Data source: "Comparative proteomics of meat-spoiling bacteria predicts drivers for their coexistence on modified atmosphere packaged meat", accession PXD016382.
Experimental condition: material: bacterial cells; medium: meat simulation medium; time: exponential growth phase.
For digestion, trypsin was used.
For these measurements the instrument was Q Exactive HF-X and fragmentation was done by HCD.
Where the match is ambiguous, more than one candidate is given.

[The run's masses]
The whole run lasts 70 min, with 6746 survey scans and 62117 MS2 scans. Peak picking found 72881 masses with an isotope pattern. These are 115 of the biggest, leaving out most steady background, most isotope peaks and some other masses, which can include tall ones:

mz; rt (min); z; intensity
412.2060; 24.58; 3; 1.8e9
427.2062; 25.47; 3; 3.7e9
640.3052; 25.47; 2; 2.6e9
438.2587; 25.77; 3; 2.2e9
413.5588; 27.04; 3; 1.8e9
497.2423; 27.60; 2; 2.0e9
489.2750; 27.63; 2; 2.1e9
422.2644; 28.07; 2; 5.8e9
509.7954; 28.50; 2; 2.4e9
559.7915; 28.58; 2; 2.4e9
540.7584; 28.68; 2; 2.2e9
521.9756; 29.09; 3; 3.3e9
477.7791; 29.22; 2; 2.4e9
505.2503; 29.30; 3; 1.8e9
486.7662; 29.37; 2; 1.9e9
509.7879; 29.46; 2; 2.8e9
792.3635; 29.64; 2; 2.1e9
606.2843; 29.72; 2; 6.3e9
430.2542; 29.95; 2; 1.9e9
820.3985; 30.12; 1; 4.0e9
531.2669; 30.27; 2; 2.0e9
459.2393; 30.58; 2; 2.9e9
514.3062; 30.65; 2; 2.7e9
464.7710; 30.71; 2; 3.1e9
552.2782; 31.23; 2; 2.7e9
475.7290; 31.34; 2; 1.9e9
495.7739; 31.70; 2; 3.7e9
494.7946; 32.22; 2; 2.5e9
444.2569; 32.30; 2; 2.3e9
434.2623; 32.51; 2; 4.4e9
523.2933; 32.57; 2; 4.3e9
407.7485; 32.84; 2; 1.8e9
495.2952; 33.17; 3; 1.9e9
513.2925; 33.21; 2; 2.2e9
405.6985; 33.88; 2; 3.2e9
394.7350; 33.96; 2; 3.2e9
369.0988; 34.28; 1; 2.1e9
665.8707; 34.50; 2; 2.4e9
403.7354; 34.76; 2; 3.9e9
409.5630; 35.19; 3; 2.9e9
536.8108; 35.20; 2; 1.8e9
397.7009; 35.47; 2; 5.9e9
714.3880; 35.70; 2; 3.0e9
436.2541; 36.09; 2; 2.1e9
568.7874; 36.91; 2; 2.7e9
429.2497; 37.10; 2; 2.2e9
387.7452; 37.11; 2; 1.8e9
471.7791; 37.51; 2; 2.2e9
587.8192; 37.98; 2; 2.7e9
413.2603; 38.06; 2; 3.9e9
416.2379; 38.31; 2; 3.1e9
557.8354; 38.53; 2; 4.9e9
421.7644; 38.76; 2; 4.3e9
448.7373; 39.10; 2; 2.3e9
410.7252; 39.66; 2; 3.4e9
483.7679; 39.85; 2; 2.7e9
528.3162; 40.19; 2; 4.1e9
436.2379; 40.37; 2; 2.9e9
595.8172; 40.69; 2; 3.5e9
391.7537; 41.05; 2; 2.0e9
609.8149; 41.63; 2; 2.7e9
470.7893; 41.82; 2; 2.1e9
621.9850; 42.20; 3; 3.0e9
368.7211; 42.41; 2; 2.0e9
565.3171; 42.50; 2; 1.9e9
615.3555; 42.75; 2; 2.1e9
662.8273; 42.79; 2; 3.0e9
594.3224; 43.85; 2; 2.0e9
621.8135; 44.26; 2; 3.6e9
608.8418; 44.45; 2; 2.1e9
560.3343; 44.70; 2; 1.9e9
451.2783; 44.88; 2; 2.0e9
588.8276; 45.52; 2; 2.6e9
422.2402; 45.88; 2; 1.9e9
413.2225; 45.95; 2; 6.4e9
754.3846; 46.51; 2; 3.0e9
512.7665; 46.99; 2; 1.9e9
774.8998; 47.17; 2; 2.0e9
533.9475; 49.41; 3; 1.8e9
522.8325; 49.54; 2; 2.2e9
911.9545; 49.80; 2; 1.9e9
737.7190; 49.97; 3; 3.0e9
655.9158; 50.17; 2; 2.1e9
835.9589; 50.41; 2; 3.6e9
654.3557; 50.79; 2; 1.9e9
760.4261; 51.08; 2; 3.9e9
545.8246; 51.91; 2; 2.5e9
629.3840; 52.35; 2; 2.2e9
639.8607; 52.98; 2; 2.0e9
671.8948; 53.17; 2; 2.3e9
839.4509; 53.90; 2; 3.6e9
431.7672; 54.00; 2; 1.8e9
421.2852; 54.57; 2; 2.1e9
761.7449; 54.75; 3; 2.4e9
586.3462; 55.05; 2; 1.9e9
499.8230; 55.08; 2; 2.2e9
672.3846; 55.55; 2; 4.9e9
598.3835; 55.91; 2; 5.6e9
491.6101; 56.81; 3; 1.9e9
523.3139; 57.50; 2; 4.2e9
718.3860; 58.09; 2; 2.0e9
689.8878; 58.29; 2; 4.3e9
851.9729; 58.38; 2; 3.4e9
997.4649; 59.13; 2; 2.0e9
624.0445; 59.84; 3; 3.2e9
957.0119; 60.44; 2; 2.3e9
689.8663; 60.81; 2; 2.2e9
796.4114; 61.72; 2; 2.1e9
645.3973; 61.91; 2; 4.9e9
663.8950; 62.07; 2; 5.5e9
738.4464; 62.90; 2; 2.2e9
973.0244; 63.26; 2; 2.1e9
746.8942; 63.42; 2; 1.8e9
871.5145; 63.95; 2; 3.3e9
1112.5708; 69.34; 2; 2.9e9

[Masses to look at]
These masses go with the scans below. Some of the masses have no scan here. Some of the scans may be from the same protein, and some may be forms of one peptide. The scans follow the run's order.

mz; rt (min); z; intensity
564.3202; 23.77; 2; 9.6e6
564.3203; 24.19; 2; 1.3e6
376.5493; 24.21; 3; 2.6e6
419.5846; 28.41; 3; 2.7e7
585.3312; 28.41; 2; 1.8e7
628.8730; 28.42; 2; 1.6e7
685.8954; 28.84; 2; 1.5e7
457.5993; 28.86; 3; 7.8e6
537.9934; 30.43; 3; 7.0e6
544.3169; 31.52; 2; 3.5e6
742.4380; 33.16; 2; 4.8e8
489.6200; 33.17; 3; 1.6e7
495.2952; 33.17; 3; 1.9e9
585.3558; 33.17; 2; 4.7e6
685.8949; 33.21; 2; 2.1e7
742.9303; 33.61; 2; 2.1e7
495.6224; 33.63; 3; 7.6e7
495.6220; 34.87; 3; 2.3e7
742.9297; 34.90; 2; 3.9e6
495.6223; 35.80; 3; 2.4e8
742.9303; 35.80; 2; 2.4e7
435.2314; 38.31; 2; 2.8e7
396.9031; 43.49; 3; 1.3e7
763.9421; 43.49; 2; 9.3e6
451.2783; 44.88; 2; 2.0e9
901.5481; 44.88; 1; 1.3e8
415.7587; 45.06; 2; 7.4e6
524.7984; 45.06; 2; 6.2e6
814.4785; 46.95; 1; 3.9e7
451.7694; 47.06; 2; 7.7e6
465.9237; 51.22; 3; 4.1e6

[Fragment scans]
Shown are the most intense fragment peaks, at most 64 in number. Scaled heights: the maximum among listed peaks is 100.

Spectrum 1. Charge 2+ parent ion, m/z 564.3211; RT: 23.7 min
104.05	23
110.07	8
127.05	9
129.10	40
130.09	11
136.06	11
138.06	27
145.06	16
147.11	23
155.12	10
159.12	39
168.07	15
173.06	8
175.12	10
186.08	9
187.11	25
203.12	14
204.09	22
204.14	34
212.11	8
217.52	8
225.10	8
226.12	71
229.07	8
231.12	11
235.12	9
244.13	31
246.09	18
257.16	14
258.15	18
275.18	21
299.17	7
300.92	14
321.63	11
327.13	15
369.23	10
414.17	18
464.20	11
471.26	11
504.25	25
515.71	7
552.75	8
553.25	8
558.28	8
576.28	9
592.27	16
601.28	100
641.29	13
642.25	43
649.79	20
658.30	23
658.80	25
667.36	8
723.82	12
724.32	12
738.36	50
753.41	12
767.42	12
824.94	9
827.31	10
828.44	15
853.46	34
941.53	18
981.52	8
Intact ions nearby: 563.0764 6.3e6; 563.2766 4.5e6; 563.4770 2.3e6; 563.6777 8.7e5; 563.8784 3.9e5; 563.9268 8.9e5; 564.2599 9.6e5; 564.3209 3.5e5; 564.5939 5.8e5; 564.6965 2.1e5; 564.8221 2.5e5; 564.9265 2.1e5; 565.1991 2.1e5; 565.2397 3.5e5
Proposed peptide: SVIGRPQN[+0.9840]QK
How sure: fair
Runners-up: SVIGRPQ[+0.9840]NQK (speculative)
Source protein: Large ribosomal subunit protein uL30 (rpmD, A0A2R7ZU34), if the peptide is right
Fragment matches for the leading candidate: y1-H2O = 129.10 | y1-NH3 = 130.09 | y1 = 147.11 | a2 = 159.12 | b2 = 187.11 | b5²⁺ = 257.16 | y2-NH3 = 258.15 | y2 = 275.18 | y8²⁺ = 471.26 | y7 = 828.44 | b8 = 853.46 | y8 = 941.53 | b9 = 981.52

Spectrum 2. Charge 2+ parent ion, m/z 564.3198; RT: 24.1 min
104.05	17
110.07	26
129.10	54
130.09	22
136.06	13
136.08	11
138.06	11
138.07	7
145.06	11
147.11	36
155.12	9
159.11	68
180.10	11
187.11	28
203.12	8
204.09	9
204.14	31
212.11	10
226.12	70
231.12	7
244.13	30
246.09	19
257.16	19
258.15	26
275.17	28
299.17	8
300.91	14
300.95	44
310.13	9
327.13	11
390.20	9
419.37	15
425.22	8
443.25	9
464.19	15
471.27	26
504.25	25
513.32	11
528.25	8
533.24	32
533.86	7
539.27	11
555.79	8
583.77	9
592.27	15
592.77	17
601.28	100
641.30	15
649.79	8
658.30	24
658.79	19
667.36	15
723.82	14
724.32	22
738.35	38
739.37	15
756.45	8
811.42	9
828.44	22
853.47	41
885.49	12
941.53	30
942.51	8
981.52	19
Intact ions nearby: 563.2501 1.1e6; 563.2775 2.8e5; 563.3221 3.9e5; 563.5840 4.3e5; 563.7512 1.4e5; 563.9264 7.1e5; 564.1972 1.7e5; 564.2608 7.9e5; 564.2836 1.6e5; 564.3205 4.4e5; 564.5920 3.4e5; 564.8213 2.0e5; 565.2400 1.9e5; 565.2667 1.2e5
Proposed peptide: SVIGRPQN[+0.9840]QK
How sure: firm
Source protein: Large ribosomal subunit protein uL30 (rpmD, A0A2R7ZU34)
Fragment matches: y1-H2O = 129.10 | y1-NH3 = 130.09 | y1 = 147.11 | a2 = 159.11 | b2 = 187.11 | b5²⁺ = 257.16 | y2-NH3 = 258.15 | y2 = 275.17 | y3 = 390.20 | y8²⁺ = 471.27 | b5 = 513.32 | y7-NH3 = 811.42 | y7 = 828.44 | b8 = 853.47 | y8 = 941.53 | b9 = 981.52

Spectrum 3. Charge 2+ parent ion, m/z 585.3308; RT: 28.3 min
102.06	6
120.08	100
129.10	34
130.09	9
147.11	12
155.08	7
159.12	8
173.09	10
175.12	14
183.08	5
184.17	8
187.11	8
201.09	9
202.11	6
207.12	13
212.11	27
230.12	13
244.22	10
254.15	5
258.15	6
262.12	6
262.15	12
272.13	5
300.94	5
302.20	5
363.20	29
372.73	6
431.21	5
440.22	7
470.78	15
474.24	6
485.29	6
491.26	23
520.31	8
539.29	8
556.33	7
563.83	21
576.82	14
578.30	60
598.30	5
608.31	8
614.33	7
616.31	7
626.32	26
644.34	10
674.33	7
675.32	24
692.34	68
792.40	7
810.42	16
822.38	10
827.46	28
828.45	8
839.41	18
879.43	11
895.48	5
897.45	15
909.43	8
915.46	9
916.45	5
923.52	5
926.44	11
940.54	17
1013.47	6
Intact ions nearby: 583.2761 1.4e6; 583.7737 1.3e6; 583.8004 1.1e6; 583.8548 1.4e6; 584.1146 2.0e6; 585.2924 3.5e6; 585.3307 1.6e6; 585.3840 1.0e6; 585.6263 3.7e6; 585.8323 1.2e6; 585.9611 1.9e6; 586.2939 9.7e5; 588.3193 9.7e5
Proposed peptide: [+43.0058]-SVIGRPQNQK
How sure: good
Source protein: Large ribosomal subunit protein uL30 (rpmD, A0A2R7ZU34)
Fragment matches: y1-H2O = 129.10 | y1-NH3 = 130.09 | y1 = 147.11 | b2-H2O = 212.11 | b2 = 230.12 | y2-NH3 = 258.15 | y8²⁺ = 470.78 | y9²⁺ = 520.31 | b5-NH3 = 539.29 | b5 = 556.33 | precursor-NH3²⁺ = 576.82 | y5 = 614.33 | y7-NH3 = 810.42 | y7 = 827.46 | b8 = 895.48 | y8-NH3 = 923.52 | y8 = 940.54

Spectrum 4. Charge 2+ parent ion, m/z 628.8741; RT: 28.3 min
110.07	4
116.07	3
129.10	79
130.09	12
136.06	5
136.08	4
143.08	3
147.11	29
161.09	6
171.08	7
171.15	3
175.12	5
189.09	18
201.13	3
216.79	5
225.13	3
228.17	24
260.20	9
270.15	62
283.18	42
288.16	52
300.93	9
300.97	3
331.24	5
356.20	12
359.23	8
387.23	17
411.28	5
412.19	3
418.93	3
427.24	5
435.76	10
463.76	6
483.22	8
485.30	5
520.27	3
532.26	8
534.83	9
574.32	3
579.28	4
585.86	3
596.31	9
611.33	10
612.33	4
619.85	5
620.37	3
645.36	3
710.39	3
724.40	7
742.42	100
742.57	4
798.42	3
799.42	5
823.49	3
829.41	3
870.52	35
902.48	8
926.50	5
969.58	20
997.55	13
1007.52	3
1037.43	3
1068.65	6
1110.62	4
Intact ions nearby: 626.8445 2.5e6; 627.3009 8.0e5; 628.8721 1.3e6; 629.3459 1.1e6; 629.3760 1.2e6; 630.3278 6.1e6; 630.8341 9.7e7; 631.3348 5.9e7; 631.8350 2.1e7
Proposed peptide: STVVKPANEAIK
How sure: firm
Source protein: Large ribosomal subunit protein uL30 (rpmD, A0A2R7ZU34)
Fragment matches: y1-H2O = 129.10 | y1-NH3 = 130.09 | y1 = 147.11 | a2 = 161.09 | b2-H2O = 171.08 | b2 = 189.09 | int. TV = 201.13 | int. VK = 228.17 | y2 = 260.20 | b3-H2O = 270.15 | b3 = 288.16 | y3 = 331.24 | a4 = 359.23 | b4 = 387.23 | int. PANE = 412.19 | y8²⁺ = 435.76 | b9²⁺ = 463.76 | int. PANEA = 483.22 | y9²⁺ = 485.30 | y10²⁺ = 534.83 | y5 = 574.32 | int. PANEAI = 596.31 | precursor-NH3²⁺ = 620.37 | y6 = 645.36 | y7-H2O = 724.40 | y7 = 742.42 | y8 = 870.52 | b9 = 926.50 | y9 = 969.58 | b10 = 997.55 | y10 = 1068.65 | b11 = 1110.62

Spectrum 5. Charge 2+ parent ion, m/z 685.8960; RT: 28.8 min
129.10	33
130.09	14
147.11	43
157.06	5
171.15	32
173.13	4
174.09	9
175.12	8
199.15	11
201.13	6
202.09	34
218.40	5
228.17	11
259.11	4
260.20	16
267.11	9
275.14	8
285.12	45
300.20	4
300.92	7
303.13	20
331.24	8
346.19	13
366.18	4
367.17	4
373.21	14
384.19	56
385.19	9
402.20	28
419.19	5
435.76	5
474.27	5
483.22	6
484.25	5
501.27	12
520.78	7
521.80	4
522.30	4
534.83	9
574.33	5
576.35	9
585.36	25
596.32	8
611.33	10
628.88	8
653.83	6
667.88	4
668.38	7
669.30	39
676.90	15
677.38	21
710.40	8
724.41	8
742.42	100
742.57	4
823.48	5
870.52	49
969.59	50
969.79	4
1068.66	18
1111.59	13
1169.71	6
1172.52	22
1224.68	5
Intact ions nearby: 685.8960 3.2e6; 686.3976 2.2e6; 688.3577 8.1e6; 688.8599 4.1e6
Relative to scan 4, this peptide measures about 114.04 Da heavier. The peaks in common include scan 4's y3, y5, y7, y8, y8²⁺, y9, y10 and y10²⁺. Shifted by that mass, divided by the ion's charge: that scan's b2 to 303.13 (b3 here), b3 to 402.20 (b4 here), b4 to 501.27 (b5 here), b9²⁺ to 520.78 (b10²⁺ here), b10 to 1111.59 (b11 here).
Proposed peptide: NSTVVKPANEAIK
How sure: firm
Source protein: Large ribosomal subunit protein uL30 (rpmD, A0A2R7ZU34)
Fragment matches: y1-H2O = 129.10 | y1-NH3 = 130.09 | y1 = 147.11 | int. VV-CO = 171.15 | int. TV-CO = 173.13 | a2 = 174.09 | int. VV = 199.15 | int. TV = 201.13 | b2 = 202.09 | int. VK = 228.17 | y2 = 260.20 | a3 = 275.14 | b3-H2O = 285.12 | int. TVV = 300.20 | b3 = 303.13 | y3 = 331.24 | b4-H2O = 384.19 | b4 = 402.20 | y8²⁺ = 435.76 | int. PANEA = 483.22 | b5-NH3 = 484.25 | b5 = 501.27 | b10²⁺ = 520.78 | y10²⁺ = 534.83 | y5 = 574.33 | y11-H2O²⁺ = 576.35 | y11²⁺ = 585.36 | int. PANEAI = 596.32 | y12²⁺ = 628.88 | precursor-H2O²⁺ = 676.90 | precursor-NH3²⁺ = 677.38 | y7-H2O = 724.41 | y7 = 742.42 | y8 = 870.52 | y9 = 969.59 | y10 = 1068.66 | b11 = 1111.59 | y11 = 1169.71 | b12 = 1224.68

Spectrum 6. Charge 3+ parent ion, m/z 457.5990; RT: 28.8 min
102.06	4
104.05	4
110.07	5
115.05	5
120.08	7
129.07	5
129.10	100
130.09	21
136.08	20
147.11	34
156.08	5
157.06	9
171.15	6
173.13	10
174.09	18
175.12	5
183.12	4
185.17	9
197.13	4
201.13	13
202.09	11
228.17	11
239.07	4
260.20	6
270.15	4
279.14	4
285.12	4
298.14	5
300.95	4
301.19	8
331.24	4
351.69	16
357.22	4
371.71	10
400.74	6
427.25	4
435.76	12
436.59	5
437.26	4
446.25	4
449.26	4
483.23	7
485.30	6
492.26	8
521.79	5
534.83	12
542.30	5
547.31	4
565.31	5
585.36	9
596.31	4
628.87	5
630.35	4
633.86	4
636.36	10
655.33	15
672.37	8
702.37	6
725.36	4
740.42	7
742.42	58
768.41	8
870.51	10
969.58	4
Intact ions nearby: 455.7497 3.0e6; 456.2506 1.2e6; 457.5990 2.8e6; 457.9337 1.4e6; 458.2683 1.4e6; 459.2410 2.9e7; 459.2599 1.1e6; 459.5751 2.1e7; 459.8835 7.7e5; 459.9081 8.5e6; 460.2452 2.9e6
Same neutral mass as scan 5, in a different charge state and at about the same time. Shared peaks include scan 5's y3, y7, y8, y8²⁺, y9, y10²⁺, y11²⁺ and y12²⁺.
Proposed peptide: NSTVVKPANEAIK
How sure: firm
Source protein: Large ribosomal subunit protein uL30 (rpmD, A0A2R7ZU34)
Fragment matches: immonium E = 102.06 | y1-H2O = 129.10 | y1-NH3 = 130.09 | y1 = 147.11 | a2 = 174.09 | b2 = 202.09 | y2 = 260.20 | b3-H2O = 285.12 | y3 = 331.24 | y7²⁺ = 371.71 | y8-NH3²⁺ = 427.25 | y8²⁺ = 435.76 | int. PANEA = 483.23 | y9²⁺ = 485.30 | y10²⁺ = 534.83 | y11²⁺ = 585.36 | int. PANEAI = 596.31 | y12²⁺ = 628.87 | y7 = 742.42 | y8 = 870.51 | y9 = 969.58

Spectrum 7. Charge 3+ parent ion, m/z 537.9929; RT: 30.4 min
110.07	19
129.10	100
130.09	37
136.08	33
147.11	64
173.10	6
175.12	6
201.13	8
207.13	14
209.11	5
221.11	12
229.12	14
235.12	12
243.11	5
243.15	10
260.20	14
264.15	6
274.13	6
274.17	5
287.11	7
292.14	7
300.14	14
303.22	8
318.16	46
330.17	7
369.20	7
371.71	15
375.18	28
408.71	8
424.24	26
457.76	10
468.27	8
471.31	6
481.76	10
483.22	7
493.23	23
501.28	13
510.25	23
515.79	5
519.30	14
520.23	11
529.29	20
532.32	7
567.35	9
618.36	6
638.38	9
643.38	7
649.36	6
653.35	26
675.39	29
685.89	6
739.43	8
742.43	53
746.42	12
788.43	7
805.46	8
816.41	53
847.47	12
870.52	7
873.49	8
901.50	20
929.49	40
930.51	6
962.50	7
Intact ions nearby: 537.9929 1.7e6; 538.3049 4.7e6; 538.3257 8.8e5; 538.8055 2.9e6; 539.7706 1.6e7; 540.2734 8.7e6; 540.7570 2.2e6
Against scan 5, the neutral mass is about 241.18 Da heavier. Recurring here: that scan's y1, y2 and y8. Shifted by that mass: scan 5's b4 to 643.38 (b6 here).
Proposed peptide: KLNSTVVKPANEAIK
How sure: firm
Source protein: Large ribosomal subunit protein uL30 (rpmD, A0A2R7ZU34)
Fragment matches: y1-H2O = 129.10 | y1-NH3 = 130.09 | y1 = 147.11 | y2 = 260.20 | b5-NH3²⁺ = 264.15 | y7²⁺ = 371.71 | precursor-NH3³⁺ = 532.32 | b6 = 643.38 | y13²⁺ = 685.89 | y8 = 870.52

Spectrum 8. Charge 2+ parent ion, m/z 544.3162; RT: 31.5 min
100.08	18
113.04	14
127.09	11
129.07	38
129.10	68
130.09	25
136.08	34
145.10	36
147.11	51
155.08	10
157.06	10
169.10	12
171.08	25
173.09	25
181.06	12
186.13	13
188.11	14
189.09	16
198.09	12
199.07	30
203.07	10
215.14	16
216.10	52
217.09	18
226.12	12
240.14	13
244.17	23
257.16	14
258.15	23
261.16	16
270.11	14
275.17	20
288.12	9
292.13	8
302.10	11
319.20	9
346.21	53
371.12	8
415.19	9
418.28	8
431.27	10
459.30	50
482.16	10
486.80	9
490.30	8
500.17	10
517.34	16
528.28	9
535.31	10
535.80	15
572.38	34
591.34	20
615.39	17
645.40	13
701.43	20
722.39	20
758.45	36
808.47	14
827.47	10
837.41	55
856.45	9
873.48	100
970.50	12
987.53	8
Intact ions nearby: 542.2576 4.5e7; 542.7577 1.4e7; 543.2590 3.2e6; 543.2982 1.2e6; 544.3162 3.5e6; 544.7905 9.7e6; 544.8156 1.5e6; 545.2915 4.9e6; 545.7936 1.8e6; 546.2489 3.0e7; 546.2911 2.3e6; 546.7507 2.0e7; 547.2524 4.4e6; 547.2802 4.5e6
Proposed peptide: DTAK[+57.0215]ALGLNK
How sure: good
Source protein: Large ribosomal subunit protein uL30 (rpmD, A0A2R7ZU34)
Fragment matches: y1-H2O = 129.10 | y1-NH3 = 130.09 | y1 = 147.11 | a2 = 189.09 | b2-H2O = 199.07 | b2 = 217.09 | y2 = 261.16 | b3-H2O = 270.11 | b3 = 288.12 | y4 = 431.27 | y9²⁺ = 486.80 | precursor-H2O²⁺ = 535.31 | y6 = 615.39 | b8 = 827.47

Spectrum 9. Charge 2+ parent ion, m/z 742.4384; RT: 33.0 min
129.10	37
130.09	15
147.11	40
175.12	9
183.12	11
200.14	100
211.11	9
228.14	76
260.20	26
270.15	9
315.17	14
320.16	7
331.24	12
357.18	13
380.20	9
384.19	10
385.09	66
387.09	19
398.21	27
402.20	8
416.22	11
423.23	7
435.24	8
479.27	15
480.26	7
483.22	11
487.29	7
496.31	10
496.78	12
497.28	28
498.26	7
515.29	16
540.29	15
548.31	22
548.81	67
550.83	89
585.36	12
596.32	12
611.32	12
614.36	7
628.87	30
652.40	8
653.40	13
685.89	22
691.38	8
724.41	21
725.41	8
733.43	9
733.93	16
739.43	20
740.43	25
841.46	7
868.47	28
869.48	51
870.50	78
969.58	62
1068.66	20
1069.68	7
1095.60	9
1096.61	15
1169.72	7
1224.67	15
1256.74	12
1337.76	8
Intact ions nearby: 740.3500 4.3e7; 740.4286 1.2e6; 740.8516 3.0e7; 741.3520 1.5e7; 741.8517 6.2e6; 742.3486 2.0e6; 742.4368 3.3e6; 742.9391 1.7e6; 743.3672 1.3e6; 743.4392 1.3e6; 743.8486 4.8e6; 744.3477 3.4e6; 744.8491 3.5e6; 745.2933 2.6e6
Against scan 5, this peptide measures about 113.08 Da heavier. The peaks in common include that scan's y1, y2, y3, y9, y10, y11²⁺ and y12²⁺. Moved by the same mass: scan 5's b2 to 315.17 (b3 here), b3 to 416.22 (b4 here), b4 to 515.29 (b5 here), b5 to 614.36 (b6 here), b11 to 1224.67 (b12 here).
Proposed peptide: LNSTVVKPANEAIK
How sure: firm
Source protein: Large ribosomal subunit protein uL30 (rpmD, A0A2R7ZU34)
Fragment matches: y1-H2O = 129.10 | y1-NH3 = 130.09 | y1 = 147.11 | a2 = 200.14 | b2-NH3 = 211.11 | b2 = 228.14 | y2 = 260.20 | b3 = 315.17 | y3 = 331.24 | b4-H2O = 398.21 | int. NSTV = 402.20 | b4 = 416.22 | a5 = 487.29 | b5-H2O = 497.28 | b5-NH3 = 498.26 | b5 = 515.29 | y11²⁺ = 585.36 | b6 = 614.36 | y12²⁺ = 628.87 | y13²⁺ = 685.89 | y7-H2O = 724.41 | precursor-H2O²⁺ = 733.43 | precursor-NH3²⁺ = 733.93 | y9 = 969.58 | y10 = 1068.66 | b12 = 1224.67 | y12 = 1256.74 | b13 = 1337.76

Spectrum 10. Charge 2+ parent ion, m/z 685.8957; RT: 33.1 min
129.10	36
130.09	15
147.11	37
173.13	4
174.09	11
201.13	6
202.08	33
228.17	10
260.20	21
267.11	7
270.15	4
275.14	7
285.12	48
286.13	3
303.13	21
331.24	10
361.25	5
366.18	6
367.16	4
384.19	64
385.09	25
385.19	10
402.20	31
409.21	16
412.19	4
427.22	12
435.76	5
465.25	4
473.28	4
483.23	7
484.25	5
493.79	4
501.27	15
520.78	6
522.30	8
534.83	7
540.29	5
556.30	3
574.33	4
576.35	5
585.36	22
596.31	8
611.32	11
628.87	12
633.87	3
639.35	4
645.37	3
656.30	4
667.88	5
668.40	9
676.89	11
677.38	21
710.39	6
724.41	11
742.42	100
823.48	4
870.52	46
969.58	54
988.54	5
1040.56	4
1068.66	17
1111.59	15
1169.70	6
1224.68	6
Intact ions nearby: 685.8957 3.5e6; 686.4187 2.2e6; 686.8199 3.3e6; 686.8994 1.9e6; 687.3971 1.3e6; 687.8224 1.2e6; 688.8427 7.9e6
Same precursor as scan 5, but 4 min later. The peaks in common include scan 5's y8, y8²⁺, y9, y10, y10²⁺, y11, y11²⁺ and y12²⁺.
Proposed peptide: NSTVVKPANEAIK
How sure: firm
Source protein: Large ribosomal subunit protein uL30 (rpmD, A0A2R7ZU34)
Fragment matches: y1-H2O = 129.10 | y1-NH3 = 130.09 | y1 = 147.11 | int. TV-CO = 173.13 | a2 = 174.09 | int. TV = 201.13 | b2 = 202.08 | int. VK = 228.17 | y2 = 260.20 | a3 = 275.14 | b3-H2O = 285.12 | b3 = 303.13 | y3 = 331.24 | b4-H2O = 384.19 | b4 = 402.20 | int. PANE = 412.19 | y8²⁺ = 435.76 | a5 = 473.28 | int. PANEA = 483.23 | b5-NH3 = 484.25 | b5 = 501.27 | b10²⁺ = 520.78 | y10²⁺ = 534.83 | b11²⁺ = 556.30 | y5 = 574.33 | y11-H2O²⁺ = 576.35 | y11²⁺ = 585.36 | int. PANEAI = 596.31 | y12²⁺ = 628.87 | y6 = 645.37 | precursor-H2O²⁺ = 676.89 | precursor-NH3²⁺ = 677.38 | y7-H2O = 724.41 | y7 = 742.42 | y8 = 870.52 | y9 = 969.58 | b10 = 1040.56 | y10 = 1068.66 | b11 = 1111.59 | y11 = 1169.70 | b12 = 1224.68

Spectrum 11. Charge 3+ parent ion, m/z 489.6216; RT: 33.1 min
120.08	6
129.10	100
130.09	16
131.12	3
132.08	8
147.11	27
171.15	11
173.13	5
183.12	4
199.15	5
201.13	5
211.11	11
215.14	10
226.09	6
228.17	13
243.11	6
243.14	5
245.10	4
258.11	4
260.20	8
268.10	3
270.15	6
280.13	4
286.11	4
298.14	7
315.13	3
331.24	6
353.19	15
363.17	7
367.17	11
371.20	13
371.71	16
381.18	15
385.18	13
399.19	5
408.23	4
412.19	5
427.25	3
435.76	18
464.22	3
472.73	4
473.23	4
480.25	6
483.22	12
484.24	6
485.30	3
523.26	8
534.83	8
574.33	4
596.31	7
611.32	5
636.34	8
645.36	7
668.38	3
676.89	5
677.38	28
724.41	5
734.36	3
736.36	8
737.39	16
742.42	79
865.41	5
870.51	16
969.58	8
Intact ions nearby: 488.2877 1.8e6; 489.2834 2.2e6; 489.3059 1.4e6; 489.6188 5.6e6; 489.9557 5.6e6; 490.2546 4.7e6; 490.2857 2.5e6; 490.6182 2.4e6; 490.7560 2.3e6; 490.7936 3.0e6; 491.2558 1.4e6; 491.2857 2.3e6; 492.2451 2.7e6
Relative to scan 9, the neutral mass is about 17.02 Da lighter. The peaks in common include scan 9's y1, y2, y3 and y9. Shifted by that mass, divided by the ion's charge: that scan's b3 to 298.14, b4 to 399.19, y13²⁺ to 677.38.
Proposed peptide: LN[-17.0265]STVVKPANEAIK
How sure: fair
Source protein: Large ribosomal subunit protein uL30 (rpmD, A0A2R7ZU34), if the peptide is right
Fragment matches: y1-H2O = 129.10 | y1-NH3 = 130.09 | y1 = 147.11 | int. VV-CO = 171.15 | int. TV-CO = 173.13 | a2 = 183.12 | int. VV = 199.15 | int. TV = 201.13 | b2 = 211.11 | int. VK = 228.17 | y2 = 260.20 | int. N[-17.0265]ST-H2O = 268.10 | a3 = 270.15 | b3-H2O = 280.13 | int. N[-17.0265]ST = 286.11 | b3 = 298.14 | int. ANE = 315.13 | y3 = 331.24 | a4 = 371.20 | y7²⁺ = 371.71 | b4-H2O = 381.18 | int. N[-17.0265]STV = 385.18 | b4 = 399.19 | int. PANE = 412.19 | y8-NH3²⁺ = 427.25 | y8²⁺ = 435.76 | b5-H2O = 480.25 | int. PANEA = 483.22 | y10²⁺ = 534.83 | y5 = 574.33 | int. PANEAI = 596.31 | y6 = 645.36 | y13-H2O²⁺ = 668.38 | y13²⁺ = 677.38 | y7-H2O = 724.41 | y7 = 742.42 | y8 = 870.51 | y9 = 969.58

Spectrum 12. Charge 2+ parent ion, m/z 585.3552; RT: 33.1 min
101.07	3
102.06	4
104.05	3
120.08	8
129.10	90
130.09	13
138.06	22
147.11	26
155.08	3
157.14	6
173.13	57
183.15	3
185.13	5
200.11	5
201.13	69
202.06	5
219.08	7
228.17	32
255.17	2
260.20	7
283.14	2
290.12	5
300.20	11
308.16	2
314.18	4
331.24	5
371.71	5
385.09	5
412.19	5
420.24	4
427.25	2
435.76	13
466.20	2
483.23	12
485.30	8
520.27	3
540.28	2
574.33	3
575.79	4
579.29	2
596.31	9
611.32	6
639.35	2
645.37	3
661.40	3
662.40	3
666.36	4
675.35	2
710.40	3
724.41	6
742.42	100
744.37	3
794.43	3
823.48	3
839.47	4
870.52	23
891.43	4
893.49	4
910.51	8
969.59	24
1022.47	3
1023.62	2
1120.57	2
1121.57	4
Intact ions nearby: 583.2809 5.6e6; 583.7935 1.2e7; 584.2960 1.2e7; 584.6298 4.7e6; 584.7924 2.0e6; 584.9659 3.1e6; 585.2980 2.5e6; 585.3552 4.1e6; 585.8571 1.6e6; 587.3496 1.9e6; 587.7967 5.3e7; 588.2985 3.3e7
Relative to scan 4, the neutral mass is about 87.04 Da lighter. The peaks in common include scan 4's y3, y5, y6, y7, y8, y8²⁺, y9 and y9²⁺. Shifted by that mass, divided by the ion's charge: that scan's b3 to 201.13 (b2 here), b4 to 300.20 (b3 here), b9 to 839.47 (b8 here), b9²⁺ to 420.24 (b8²⁺ here), b10 to 910.51 (b9 here).
Proposed peptide: TVVKPANEAIK
How sure: firm
Source protein: Large ribosomal subunit protein uL30 (rpmD, A0A2R7ZU34)
Fragment matches: immonium E = 102.06 | y1-H2O = 129.10 | y1-NH3 = 130.09 | y1 = 147.11 | int. AI-CO = 157.14 | a2 = 173.13 | int. AI = 185.13 | b2 = 201.13 | int. VK = 228.17 | y2 = 260.20 | int. PAN = 283.14 | b3 = 300.20 | int. EAI = 314.18 | y3 = 331.24 | y7²⁺ = 371.71 | int. PANE = 412.19 | b8²⁺ = 420.24 | y8-NH3²⁺ = 427.25 | y8²⁺ = 435.76 | int. PANEA = 483.23 | y9²⁺ = 485.30 | y5 = 574.33 | int. PANEAI = 596.31 | y6 = 645.37 | y7-H2O = 724.41 | y7 = 742.42 | b8 = 839.47 | y8 = 870.52 | b9 = 910.51 | y9 = 969.59

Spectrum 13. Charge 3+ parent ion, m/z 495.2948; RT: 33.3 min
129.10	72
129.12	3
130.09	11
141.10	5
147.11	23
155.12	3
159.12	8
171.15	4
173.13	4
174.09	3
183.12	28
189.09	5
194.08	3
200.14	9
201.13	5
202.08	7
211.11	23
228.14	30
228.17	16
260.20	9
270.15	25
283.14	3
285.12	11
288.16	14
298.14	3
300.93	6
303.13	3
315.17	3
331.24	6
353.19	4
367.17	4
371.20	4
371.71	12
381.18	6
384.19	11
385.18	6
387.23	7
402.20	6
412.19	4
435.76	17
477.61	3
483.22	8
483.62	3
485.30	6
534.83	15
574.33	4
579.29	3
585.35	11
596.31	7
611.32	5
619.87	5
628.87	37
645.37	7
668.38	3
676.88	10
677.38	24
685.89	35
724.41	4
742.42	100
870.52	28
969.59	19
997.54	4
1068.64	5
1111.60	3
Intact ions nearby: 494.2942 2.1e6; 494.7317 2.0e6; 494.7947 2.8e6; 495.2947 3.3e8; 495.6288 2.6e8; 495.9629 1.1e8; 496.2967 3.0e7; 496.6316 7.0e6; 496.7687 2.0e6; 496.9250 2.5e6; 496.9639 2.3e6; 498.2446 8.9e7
Same neutral mass as scan 9, at another charge and at about the same time. The peaks in common include that scan's b3, y1, y2, y3, y9, y11²⁺, y12²⁺ and y13²⁺.
Proposed peptide: LNSTVVKPANEAIK
How sure: firm
Source protein: Large ribosomal subunit protein uL30 (rpmD, A0A2R7ZU34)
Fragment matches: y1-H2O = 129.10 | y1-NH3 = 130.09 | y1 = 147.11 | int. TV-CO = 173.13 | int. NS-CO = 174.09 | int. TV-H2O = 183.12 | int. ST = 189.09 | a2 = 200.14 | int. TV = 201.13 | int. NS = 202.08 | b2-NH3 = 211.11 | b2 = 228.14 | int. VK = 228.17 | y2 = 260.20 | int. STV-H2O = 270.15 | int. PAN = 283.14 | int. NST-H2O = 285.12 | int. STV = 288.16 | b3-NH3 = 298.14 | int. NST = 303.13 | b3 = 315.17 | y3 = 331.24 | y7²⁺ = 371.71 | int. STVV = 387.23 | int. NSTV = 402.20 | int. PANE = 412.19 | y8²⁺ = 435.76 | y9²⁺ = 485.30 | y10²⁺ = 534.83 | y5 = 574.33 | y11²⁺ = 585.35 | int. PANEAI = 596.31 | y12-H2O²⁺ = 619.87 | y12²⁺ = 628.87 | y6 = 645.37 | y13-H2O²⁺ = 676.88 | y13-NH3²⁺ = 677.38 | y13²⁺ = 685.89 | y7-H2O = 724.41 | y7 = 742.42 | y8 = 870.52 | y9 = 969.59

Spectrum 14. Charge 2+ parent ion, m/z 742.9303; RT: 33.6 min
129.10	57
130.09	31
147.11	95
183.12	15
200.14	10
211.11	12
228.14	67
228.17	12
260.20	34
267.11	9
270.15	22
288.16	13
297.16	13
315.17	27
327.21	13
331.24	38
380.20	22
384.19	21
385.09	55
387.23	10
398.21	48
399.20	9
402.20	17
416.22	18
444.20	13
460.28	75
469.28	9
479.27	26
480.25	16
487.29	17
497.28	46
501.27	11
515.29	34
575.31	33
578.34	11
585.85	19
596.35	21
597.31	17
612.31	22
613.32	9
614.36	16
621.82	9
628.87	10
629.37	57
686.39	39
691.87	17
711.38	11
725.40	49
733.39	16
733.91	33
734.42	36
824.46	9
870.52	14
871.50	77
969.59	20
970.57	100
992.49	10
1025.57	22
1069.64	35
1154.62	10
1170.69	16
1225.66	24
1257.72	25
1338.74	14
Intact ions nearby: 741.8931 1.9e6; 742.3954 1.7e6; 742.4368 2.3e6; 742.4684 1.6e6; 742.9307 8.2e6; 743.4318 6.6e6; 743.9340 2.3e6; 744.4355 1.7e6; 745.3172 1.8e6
Compared with scan 13, the neutral mass is about 0.98 Da heavier. Recurring here: scan 13's b2, b3, y1, y2 and y3. Shifted by that mass, divided by the ion's charge: that scan's y5 to 575.31, y8 to 871.50, y9 to 970.57, y11²⁺ to 585.85, y12²⁺ to 629.37.
Proposed peptide: LNSTVVKPAN[+0.9840]EAIK
How sure: firm
Source protein: Large ribosomal subunit protein uL30 (rpmD, A0A2R7ZU34)
Fragment matches: y1-H2O = 129.10 | y1-NH3 = 130.09 | y1 = 147.11 | a2 = 200.14 | b2-NH3 = 211.11 | b2 = 228.14 | int. VK = 228.17 | y2 = 260.20 | int. STV-H2O = 270.15 | int. STV = 288.16 | b3-H2O = 297.16 | b3 = 315.17 | y3 = 331.24 | int. STVV = 387.23 | b4-H2O = 398.21 | int. NSTV = 402.20 | b4 = 416.22 | y4 = 460.28 | a5 = 487.29 | b5-H2O = 497.28 | b5 = 515.29 | y5 = 575.31 | y11²⁺ = 585.85 | b6-H2O = 596.35 | b6 = 614.36 | y12²⁺ = 629.37 | y13²⁺ = 686.39 | precursor-NH3²⁺ = 734.42 | y8 = 871.50 | y9 = 970.57 | b10 = 1025.57 | y10 = 1069.64 | b11 = 1154.62 | y11 = 1170.69 | b12 = 1225.66 | y12 = 1257.72 | b13 = 1338.74

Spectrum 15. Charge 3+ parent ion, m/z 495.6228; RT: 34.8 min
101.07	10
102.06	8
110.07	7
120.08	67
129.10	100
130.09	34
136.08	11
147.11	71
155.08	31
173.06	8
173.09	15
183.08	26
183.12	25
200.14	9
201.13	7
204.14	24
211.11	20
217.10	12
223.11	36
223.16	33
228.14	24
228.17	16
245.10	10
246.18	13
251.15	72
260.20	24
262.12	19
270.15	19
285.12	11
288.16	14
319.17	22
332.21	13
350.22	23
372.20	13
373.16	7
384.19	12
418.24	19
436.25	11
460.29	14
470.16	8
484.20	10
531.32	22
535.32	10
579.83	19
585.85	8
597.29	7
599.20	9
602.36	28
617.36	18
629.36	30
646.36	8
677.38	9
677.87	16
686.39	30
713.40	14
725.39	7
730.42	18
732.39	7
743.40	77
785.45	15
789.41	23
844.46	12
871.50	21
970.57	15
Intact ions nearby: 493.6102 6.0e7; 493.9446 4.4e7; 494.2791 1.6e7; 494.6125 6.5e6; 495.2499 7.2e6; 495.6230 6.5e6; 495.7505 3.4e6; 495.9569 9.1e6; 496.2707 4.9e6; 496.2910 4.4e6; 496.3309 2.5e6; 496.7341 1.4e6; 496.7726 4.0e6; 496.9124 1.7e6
Same neutral mass as scan 14, at another charge. Shared peaks include scan 14's y1, y2, y4, y8, y9, y11²⁺, y12²⁺ and y13²⁺.
Proposed peptide: LNSTVVKPAN[+0.9840]EAIK
How sure: firm
Source protein: Large ribosomal subunit protein uL30 (rpmD, A0A2R7ZU34)
Fragment matches: immonium E = 102.06 | y1-H2O = 129.10 | y1-NH3 = 130.09 | y1 = 147.11 | a2 = 200.14 | b2-NH3 = 211.11 | b2 = 228.14 | y2 = 260.20 | y5²⁺ = 288.16 | y7²⁺ = 372.20 | y8²⁺ = 436.25 | y4 = 460.29 | y10²⁺ = 535.32 | y11²⁺ = 585.85 | int. PAN[+0.9840]EAI = 597.29 | y12²⁺ = 629.36 | y13-H2O²⁺ = 677.38 | y13-NH3²⁺ = 677.87 | y13²⁺ = 686.39 | y7-H2O = 725.39 | y7 = 743.40 | y8 = 871.50 | y9 = 970.57

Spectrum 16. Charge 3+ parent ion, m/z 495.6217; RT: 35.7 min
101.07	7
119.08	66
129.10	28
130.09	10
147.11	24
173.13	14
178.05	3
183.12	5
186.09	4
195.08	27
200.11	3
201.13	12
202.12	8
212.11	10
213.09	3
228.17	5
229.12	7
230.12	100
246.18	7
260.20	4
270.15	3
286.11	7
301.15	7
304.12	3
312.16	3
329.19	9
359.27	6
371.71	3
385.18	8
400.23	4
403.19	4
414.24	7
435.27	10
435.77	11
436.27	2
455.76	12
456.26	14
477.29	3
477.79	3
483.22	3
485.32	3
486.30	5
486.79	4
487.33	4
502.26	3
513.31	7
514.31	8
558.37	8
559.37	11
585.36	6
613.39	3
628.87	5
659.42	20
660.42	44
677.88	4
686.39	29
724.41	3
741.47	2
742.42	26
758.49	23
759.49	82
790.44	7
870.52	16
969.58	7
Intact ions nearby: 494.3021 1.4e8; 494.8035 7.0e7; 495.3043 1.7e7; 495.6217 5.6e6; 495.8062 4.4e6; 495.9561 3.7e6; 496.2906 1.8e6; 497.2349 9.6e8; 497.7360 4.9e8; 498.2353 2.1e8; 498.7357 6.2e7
The same neutral mass as scan 14, in a different charge state, but 2 min later. A modification may sit on another residue here, which would move the fragments between the two sites. Shared peaks include that scan's y1, y2 and y13²⁺.
Proposed peptide: LN[+0.9840]STVVKPANEAIK
How sure: firm
Source protein: Large ribosomal subunit protein uL30 (rpmD, A0A2R7ZU34)
Fragment matches: y1-H2O = 129.10 | y1-NH3 = 130.09 | y1 = 147.11 | a2 = 201.13 | b2 = 229.12 | y2 = 260.20 | int. N[+0.9840]ST-H2O = 286.11 | int. N[+0.9840]ST = 304.12 | y7²⁺ = 371.71 | int. N[+0.9840]STV = 403.19 | b9²⁺ = 456.26 | int. PANEA = 483.22 | y11²⁺ = 585.36 | y12²⁺ = 628.87 | y13-NH3²⁺ = 677.88 | y13²⁺ = 686.39 | y7-H2O = 724.41 | y7 = 742.42 | y8 = 870.52 | y9 = 969.58

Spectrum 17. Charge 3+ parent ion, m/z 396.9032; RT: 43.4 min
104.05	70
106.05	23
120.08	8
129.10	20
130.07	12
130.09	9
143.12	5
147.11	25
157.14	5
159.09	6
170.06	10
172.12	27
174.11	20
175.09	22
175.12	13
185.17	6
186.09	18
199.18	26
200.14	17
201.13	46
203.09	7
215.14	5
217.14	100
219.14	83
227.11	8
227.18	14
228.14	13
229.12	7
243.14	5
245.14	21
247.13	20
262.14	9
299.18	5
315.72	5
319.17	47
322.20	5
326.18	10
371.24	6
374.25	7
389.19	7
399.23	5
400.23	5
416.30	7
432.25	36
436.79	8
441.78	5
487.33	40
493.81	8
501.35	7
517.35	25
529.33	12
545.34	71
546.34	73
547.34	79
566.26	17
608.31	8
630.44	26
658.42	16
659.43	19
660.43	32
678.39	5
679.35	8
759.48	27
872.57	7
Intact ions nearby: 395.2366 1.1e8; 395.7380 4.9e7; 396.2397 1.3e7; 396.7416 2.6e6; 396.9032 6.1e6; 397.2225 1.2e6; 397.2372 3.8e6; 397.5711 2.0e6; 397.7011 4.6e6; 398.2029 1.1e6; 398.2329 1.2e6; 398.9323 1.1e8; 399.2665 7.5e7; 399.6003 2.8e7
Proposed peptide: MANLEITLKR
How sure: firm
Source protein: Large ribosomal subunit protein uL30 (rpmD, A0A2R7ZU34)
Fragment matches: immonium M = 104.05 | a2 = 175.09 | y1 = 175.12 | y3-NH3²⁺ = 200.14 | b2 = 203.09 | y5²⁺ = 315.72 | y6-H2O²⁺ = 371.24 | y3 = 416.30 | y7²⁺ = 436.79 | y8²⁺ = 493.81 | y4 = 517.35 | y9²⁺ = 529.33 | y5 = 630.44 | y6 = 759.48 | y7 = 872.57

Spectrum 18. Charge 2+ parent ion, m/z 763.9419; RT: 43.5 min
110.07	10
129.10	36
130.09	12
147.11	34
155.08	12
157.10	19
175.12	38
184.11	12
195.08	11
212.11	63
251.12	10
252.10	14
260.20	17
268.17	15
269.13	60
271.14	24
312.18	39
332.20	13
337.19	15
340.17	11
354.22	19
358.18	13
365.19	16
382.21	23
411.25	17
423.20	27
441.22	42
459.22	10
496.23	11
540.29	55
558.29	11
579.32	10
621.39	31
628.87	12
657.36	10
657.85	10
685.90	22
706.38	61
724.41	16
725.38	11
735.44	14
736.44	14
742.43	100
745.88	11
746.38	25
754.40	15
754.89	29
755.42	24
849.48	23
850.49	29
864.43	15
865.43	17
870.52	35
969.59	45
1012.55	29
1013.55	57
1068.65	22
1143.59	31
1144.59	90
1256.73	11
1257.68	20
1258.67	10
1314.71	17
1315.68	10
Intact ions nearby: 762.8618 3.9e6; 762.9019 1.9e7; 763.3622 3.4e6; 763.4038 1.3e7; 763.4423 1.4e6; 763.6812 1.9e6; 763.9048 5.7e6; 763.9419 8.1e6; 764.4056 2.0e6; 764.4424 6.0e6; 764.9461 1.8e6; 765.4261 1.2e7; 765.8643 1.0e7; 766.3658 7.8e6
Against scan 13, this peptide measures about 43.01 Da heavier. The peaks in common include that scan's y1, y2, y7, y8, y9, y12²⁺ and y13²⁺. Moved by the same mass: scan 13's b2 to 271.14, b3 to 358.18.
Proposed peptide: [+43.0058]-LNSTVVKPANEAIK
How sure: good
Source protein: Large ribosomal subunit protein uL30 (rpmD, A0A2R7ZU34)
Fragment matches: a1 = 129.10 | y1-NH3 = 130.09 | y1 = 147.11 | b1 = 157.10 | y2 = 260.20 | b2 = 271.14 | b3-H2O = 340.17 | b3 = 358.18 | b4-H2O = 441.22 | b4 = 459.22 | b5-H2O = 540.29 | b5 = 558.29 | y12²⁺ = 628.87 | b6 = 657.36 | y13²⁺ = 685.90 | y7-H2O = 724.41 | y7 = 742.43 | precursor-NH3²⁺ = 755.42 | y8 = 870.52 | y9 = 969.59 | y10 = 1068.65 | y12 = 1256.73

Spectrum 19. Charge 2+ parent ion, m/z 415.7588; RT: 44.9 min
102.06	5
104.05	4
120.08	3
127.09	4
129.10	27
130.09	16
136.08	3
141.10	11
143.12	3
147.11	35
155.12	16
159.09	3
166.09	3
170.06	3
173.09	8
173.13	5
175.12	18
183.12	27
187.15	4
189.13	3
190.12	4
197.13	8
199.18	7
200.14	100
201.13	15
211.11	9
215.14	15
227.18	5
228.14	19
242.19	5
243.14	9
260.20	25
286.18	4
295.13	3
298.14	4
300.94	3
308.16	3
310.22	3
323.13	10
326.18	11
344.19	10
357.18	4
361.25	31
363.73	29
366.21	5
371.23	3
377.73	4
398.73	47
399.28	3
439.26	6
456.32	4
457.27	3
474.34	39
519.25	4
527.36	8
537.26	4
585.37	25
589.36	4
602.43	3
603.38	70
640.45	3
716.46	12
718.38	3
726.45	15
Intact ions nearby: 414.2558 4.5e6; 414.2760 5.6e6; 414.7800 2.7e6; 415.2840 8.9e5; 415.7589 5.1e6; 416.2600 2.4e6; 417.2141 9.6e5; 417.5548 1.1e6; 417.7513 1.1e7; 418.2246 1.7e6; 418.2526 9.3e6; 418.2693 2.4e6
Proposed peptide: NLEITLK
How sure: firm
Source protein: Large ribosomal subunit protein uL30 (rpmD, A0A2R7ZU34)
Fragment matches: immonium E = 102.06 | y1-H2O = 129.10 | y1-NH3 = 130.09 | y1 = 147.11 | int. IT-CO = 187.15 | int. IT-H2O = 197.13 | a2 = 200.14 | b2-NH3 = 211.11 | int. IT = 215.14 | b2 = 228.14 | y2-H2O = 242.19 | int. LE = 243.14 | y2 = 260.20 | int. EIT-H2O = 326.18 | int. EIT = 344.19 | b3 = 357.18 | y3 = 361.25 | y4-H2O = 456.32 | int. LEIT = 457.27 | y4 = 474.34 | y5-H2O = 585.37 | y5 = 603.38 | y6 = 716.46

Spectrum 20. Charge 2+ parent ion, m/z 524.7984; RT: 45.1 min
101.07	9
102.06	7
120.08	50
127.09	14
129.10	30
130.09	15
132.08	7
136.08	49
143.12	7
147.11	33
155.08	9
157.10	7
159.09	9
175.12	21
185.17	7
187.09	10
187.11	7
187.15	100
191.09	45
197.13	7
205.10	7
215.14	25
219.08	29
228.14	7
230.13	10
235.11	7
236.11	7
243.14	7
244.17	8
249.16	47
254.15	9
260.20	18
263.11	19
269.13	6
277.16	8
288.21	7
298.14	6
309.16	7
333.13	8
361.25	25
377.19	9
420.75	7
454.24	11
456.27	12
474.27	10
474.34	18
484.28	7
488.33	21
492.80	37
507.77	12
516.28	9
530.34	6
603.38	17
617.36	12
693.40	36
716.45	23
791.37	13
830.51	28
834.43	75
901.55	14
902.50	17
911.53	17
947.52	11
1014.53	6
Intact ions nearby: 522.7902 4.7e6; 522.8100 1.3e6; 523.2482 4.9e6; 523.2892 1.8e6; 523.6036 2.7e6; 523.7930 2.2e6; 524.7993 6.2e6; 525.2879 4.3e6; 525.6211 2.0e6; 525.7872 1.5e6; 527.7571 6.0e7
Against scan 19, the neutral mass is about 218.08 Da heavier. Recurring here: scan 19's y1, y2, y3 and y5.
Proposed peptide: M[+15.9949]ANLEITLK
How sure: firm
Source protein: Large ribosomal subunit protein uL30 (rpmD, A0A2R7ZU34)
Fragment matches: immonium E = 102.06 | y1-H2O = 129.10 | y1-NH3 = 130.09 | y1 = 147.11 | b2-CH4SO = 155.08 | a2 = 191.09 | b2 = 219.08 | y2 = 260.20 | b3-CH4SO = 269.13 | b3 = 333.13 | y3 = 361.25 | precursor-CH4SO²⁺ = 492.80 | precursor-NH3²⁺ = 516.28 | y5 = 603.38 | y7 = 830.51 | y8 = 901.55

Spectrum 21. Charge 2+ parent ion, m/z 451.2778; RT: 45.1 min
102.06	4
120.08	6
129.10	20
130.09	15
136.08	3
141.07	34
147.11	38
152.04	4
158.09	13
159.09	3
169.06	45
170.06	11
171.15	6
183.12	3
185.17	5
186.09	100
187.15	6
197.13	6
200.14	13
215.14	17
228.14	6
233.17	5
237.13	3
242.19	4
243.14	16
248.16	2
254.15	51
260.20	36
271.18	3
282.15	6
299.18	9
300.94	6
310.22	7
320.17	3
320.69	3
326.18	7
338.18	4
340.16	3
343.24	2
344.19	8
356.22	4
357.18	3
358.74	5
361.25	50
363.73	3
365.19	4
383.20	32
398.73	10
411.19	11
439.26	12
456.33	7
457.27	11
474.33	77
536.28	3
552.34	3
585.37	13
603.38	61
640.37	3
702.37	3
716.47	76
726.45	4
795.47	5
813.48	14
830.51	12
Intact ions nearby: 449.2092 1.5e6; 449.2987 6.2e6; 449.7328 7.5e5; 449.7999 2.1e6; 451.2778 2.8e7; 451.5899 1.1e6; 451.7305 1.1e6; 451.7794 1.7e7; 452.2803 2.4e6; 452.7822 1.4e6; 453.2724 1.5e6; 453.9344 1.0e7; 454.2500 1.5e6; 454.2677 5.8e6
Compared with scan 19, this peptide measures about 71.04 Da heavier. Shared peaks include scan 19's y1, y2, y3, y4, y5 and y6. Moved by the same mass: scan 19's b2 to 299.18 (b3 here).
Proposed peptide: ANLEITLK
How sure: firm
Source protein: Large ribosomal subunit protein uL30 (rpmD, A0A2R7ZU34)
Fragment matches: immonium E = 102.06 | y1-H2O = 129.10 | y1-NH3 = 130.09 | y1 = 147.11 | a2 = 158.09 | b2-NH3 = 169.06 | b2 = 186.09 | int. IT-CO = 187.15 | int. IT-H2O = 197.13 | int. NL-CO = 200.14 | int. IT = 215.14 | int. NL = 228.14 | y2-H2O = 242.19 | int. LE = 243.14 | y2 = 260.20 | a3 = 271.18 | b3-NH3 = 282.15 | b3 = 299.18 | int. EIT-H2O = 326.18 | y3-H2O = 343.24 | int. EIT = 344.19 | int. LEI = 356.22 | int. NLE = 357.18 | y6²⁺ = 358.74 | y3 = 361.25 | b4-NH3 = 411.19 | y4-H2O = 456.33 | int. LEIT = 457.27 | y4 = 474.33 | y5-H2O = 585.37 | y5 = 603.38 | y6 = 716.47 | y7-NH3 = 813.48 | y7 = 830.51

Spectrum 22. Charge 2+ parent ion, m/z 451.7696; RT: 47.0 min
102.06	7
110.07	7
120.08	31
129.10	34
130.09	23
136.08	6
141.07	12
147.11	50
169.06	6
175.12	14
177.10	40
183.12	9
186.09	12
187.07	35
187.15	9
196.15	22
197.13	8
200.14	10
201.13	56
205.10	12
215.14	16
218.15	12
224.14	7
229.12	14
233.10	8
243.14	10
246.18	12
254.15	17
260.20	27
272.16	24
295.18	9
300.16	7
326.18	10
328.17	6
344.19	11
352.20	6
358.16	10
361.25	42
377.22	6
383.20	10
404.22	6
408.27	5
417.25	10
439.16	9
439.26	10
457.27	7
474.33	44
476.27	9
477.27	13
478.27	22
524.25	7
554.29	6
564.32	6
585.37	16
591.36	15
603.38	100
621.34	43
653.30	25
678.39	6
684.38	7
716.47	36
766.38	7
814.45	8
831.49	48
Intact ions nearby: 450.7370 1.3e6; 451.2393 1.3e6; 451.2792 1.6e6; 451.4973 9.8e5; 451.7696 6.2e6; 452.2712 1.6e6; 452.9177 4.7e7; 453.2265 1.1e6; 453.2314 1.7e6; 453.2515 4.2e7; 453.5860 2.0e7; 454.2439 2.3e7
Relative to scan 21, the neutral mass is about 0.98 Da heavier. Shared peaks include that scan's y1, y2, y3, y4, y5 and y6. Shifted by that mass: scan 21's b2 to 187.07, b3 to 300.16, y7 to 831.49.
Proposed peptide: AN[+0.9840]LEITLK
How sure: firm
Source protein: Large ribosomal subunit protein uL30 (rpmD, A0A2R7ZU34)
Fragment matches: immonium E = 102.06 | y1-H2O = 129.10 | y1-NH3 = 130.09 | y1 = 147.11 | b2-H2O = 169.06 | b2 = 187.07 | int. IT-CO = 187.15 | int. IT-H2O = 197.13 | int. N[+0.9840]L-CO = 201.13 | int. IT = 215.14 | int. N[+0.9840]L = 229.12 | int. LE = 243.14 | y2 = 260.20 | a3 = 272.16 | b3 = 300.16 | int. EIT-H2O = 326.18 | int. EIT = 344.19 | int. N[+0.9840]LE = 358.16 | y3 = 361.25 | int. LEIT = 457.27 | y4 = 474.33 | y5-H2O = 585.37 | y5 = 603.38 | y6 = 716.47 | y7 = 831.49

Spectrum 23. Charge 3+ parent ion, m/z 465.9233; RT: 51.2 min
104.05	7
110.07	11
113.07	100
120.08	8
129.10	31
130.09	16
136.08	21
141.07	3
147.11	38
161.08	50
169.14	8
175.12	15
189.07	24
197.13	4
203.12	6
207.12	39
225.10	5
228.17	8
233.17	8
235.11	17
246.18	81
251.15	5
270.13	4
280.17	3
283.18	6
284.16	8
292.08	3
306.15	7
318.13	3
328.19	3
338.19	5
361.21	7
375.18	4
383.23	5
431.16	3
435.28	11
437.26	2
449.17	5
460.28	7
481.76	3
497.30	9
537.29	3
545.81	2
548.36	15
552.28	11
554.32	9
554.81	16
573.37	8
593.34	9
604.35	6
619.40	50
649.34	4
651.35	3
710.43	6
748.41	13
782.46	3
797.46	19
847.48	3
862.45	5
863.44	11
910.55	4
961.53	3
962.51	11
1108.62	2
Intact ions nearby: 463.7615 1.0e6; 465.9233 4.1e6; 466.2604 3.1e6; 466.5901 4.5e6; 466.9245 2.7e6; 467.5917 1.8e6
Proposed peptide: GMVN[-17.0265]TISHLVDVK
How sure: fair
Source protein: Large ribosomal subunit protein uL30 (rpmD, A0A2R7ZU34), if the peptide is right
Fragment matches: immonium M = 104.05 | immonium H = 110.07 | y1-H2O = 129.10 | y1-NH3 = 130.09 | y1 = 147.11 | a2 = 161.08 | b2 = 189.07 | y2-H2O = 228.17 | y2 = 246.18 | b3-H2O = 270.13 | int. LVD = 328.19 | int. ISH = 338.19 | y3 = 361.21 | int. SHLV = 437.26 | y4 = 460.28 | y9-H2O²⁺ = 497.30 | y10-H2O²⁺ = 545.81 | y10²⁺ = 554.81 | y5 = 573.37 | y11²⁺ = 604.35 | y6 = 710.43 | y7 = 797.46 | y8 = 910.55 | y10 = 1108.62

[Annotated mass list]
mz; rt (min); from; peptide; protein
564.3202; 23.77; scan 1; SVIGRPQN[+0.9840]QK (uncertain); rpmD, if the peptide is right
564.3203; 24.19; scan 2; SVIGRPQN[+0.9840]QK; rpmD
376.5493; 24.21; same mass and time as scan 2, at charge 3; SVIGRPQN[+0.9840]QK; rpmD
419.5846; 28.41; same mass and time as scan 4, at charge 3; STVVKPANEAIK; rpmD
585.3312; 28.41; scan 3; [+43.0058]-SVIGRPQNQK; rpmD
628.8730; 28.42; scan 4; STVVKPANEAIK; rpmD
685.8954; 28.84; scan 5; NSTVVKPANEAIK; rpmD
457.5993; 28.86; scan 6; NSTVVKPANEAIK; rpmD
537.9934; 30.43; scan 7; KLNSTVVKPANEAIK; rpmD
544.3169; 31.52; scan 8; DTAK[+57.0215]ALGLNK; rpmD
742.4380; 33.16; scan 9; LNSTVVKPANEAIK; rpmD
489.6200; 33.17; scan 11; LN[-17.0265]STVVKPANEAIK (uncertain); rpmD, if the peptide is right
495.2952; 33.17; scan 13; LNSTVVKPANEAIK; rpmD
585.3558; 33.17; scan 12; TVVKPANEAIK; rpmD
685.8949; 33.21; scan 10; NSTVVKPANEAIK; rpmD
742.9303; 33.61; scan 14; LNSTVVKPAN[+0.9840]EAIK; rpmD
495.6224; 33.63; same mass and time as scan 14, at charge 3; LNSTVVKPAN[+0.9840]EAIK; rpmD
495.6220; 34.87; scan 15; LNSTVVKPAN[+0.9840]EAIK; rpmD
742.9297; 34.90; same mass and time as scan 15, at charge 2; LNSTVVKPAN[+0.9840]EAIK; rpmD
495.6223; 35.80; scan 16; LN[+0.9840]STVVKPANEAIK; rpmD
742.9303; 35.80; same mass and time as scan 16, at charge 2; LN[+0.9840]STVVKPANEAIK; rpmD
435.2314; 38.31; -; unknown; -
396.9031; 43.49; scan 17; MANLEITLKR; rpmD
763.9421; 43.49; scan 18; [+43.0058]-LNSTVVKPANEAIK; rpmD
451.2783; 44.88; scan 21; ANLEITLK; rpmD
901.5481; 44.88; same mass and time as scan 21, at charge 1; ANLEITLK; rpmD
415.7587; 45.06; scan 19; NLEITLK; rpmD
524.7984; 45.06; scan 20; M[+15.9949]ANLEITLK; rpmD
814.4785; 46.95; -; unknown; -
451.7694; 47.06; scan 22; AN[+0.9840]LEITLK; rpmD
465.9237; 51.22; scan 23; GMVN[-17.0265]TISHLVDVK (uncertain); rpmD, if the peptide is right

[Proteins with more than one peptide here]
- Scans 2, 3, 4, 5, 6, 7, 8, 9, 10, 12, 13, 14, 15, 16, 17, 18, 19, 20, 21 and 22: 11 peptides of Large ribosomal subunit protein uL30 (rpmD, A0A2R7ZU34). These scans cover residues 1-44 of its 59 residues. Scans 1, 11 and 23 may belong here too.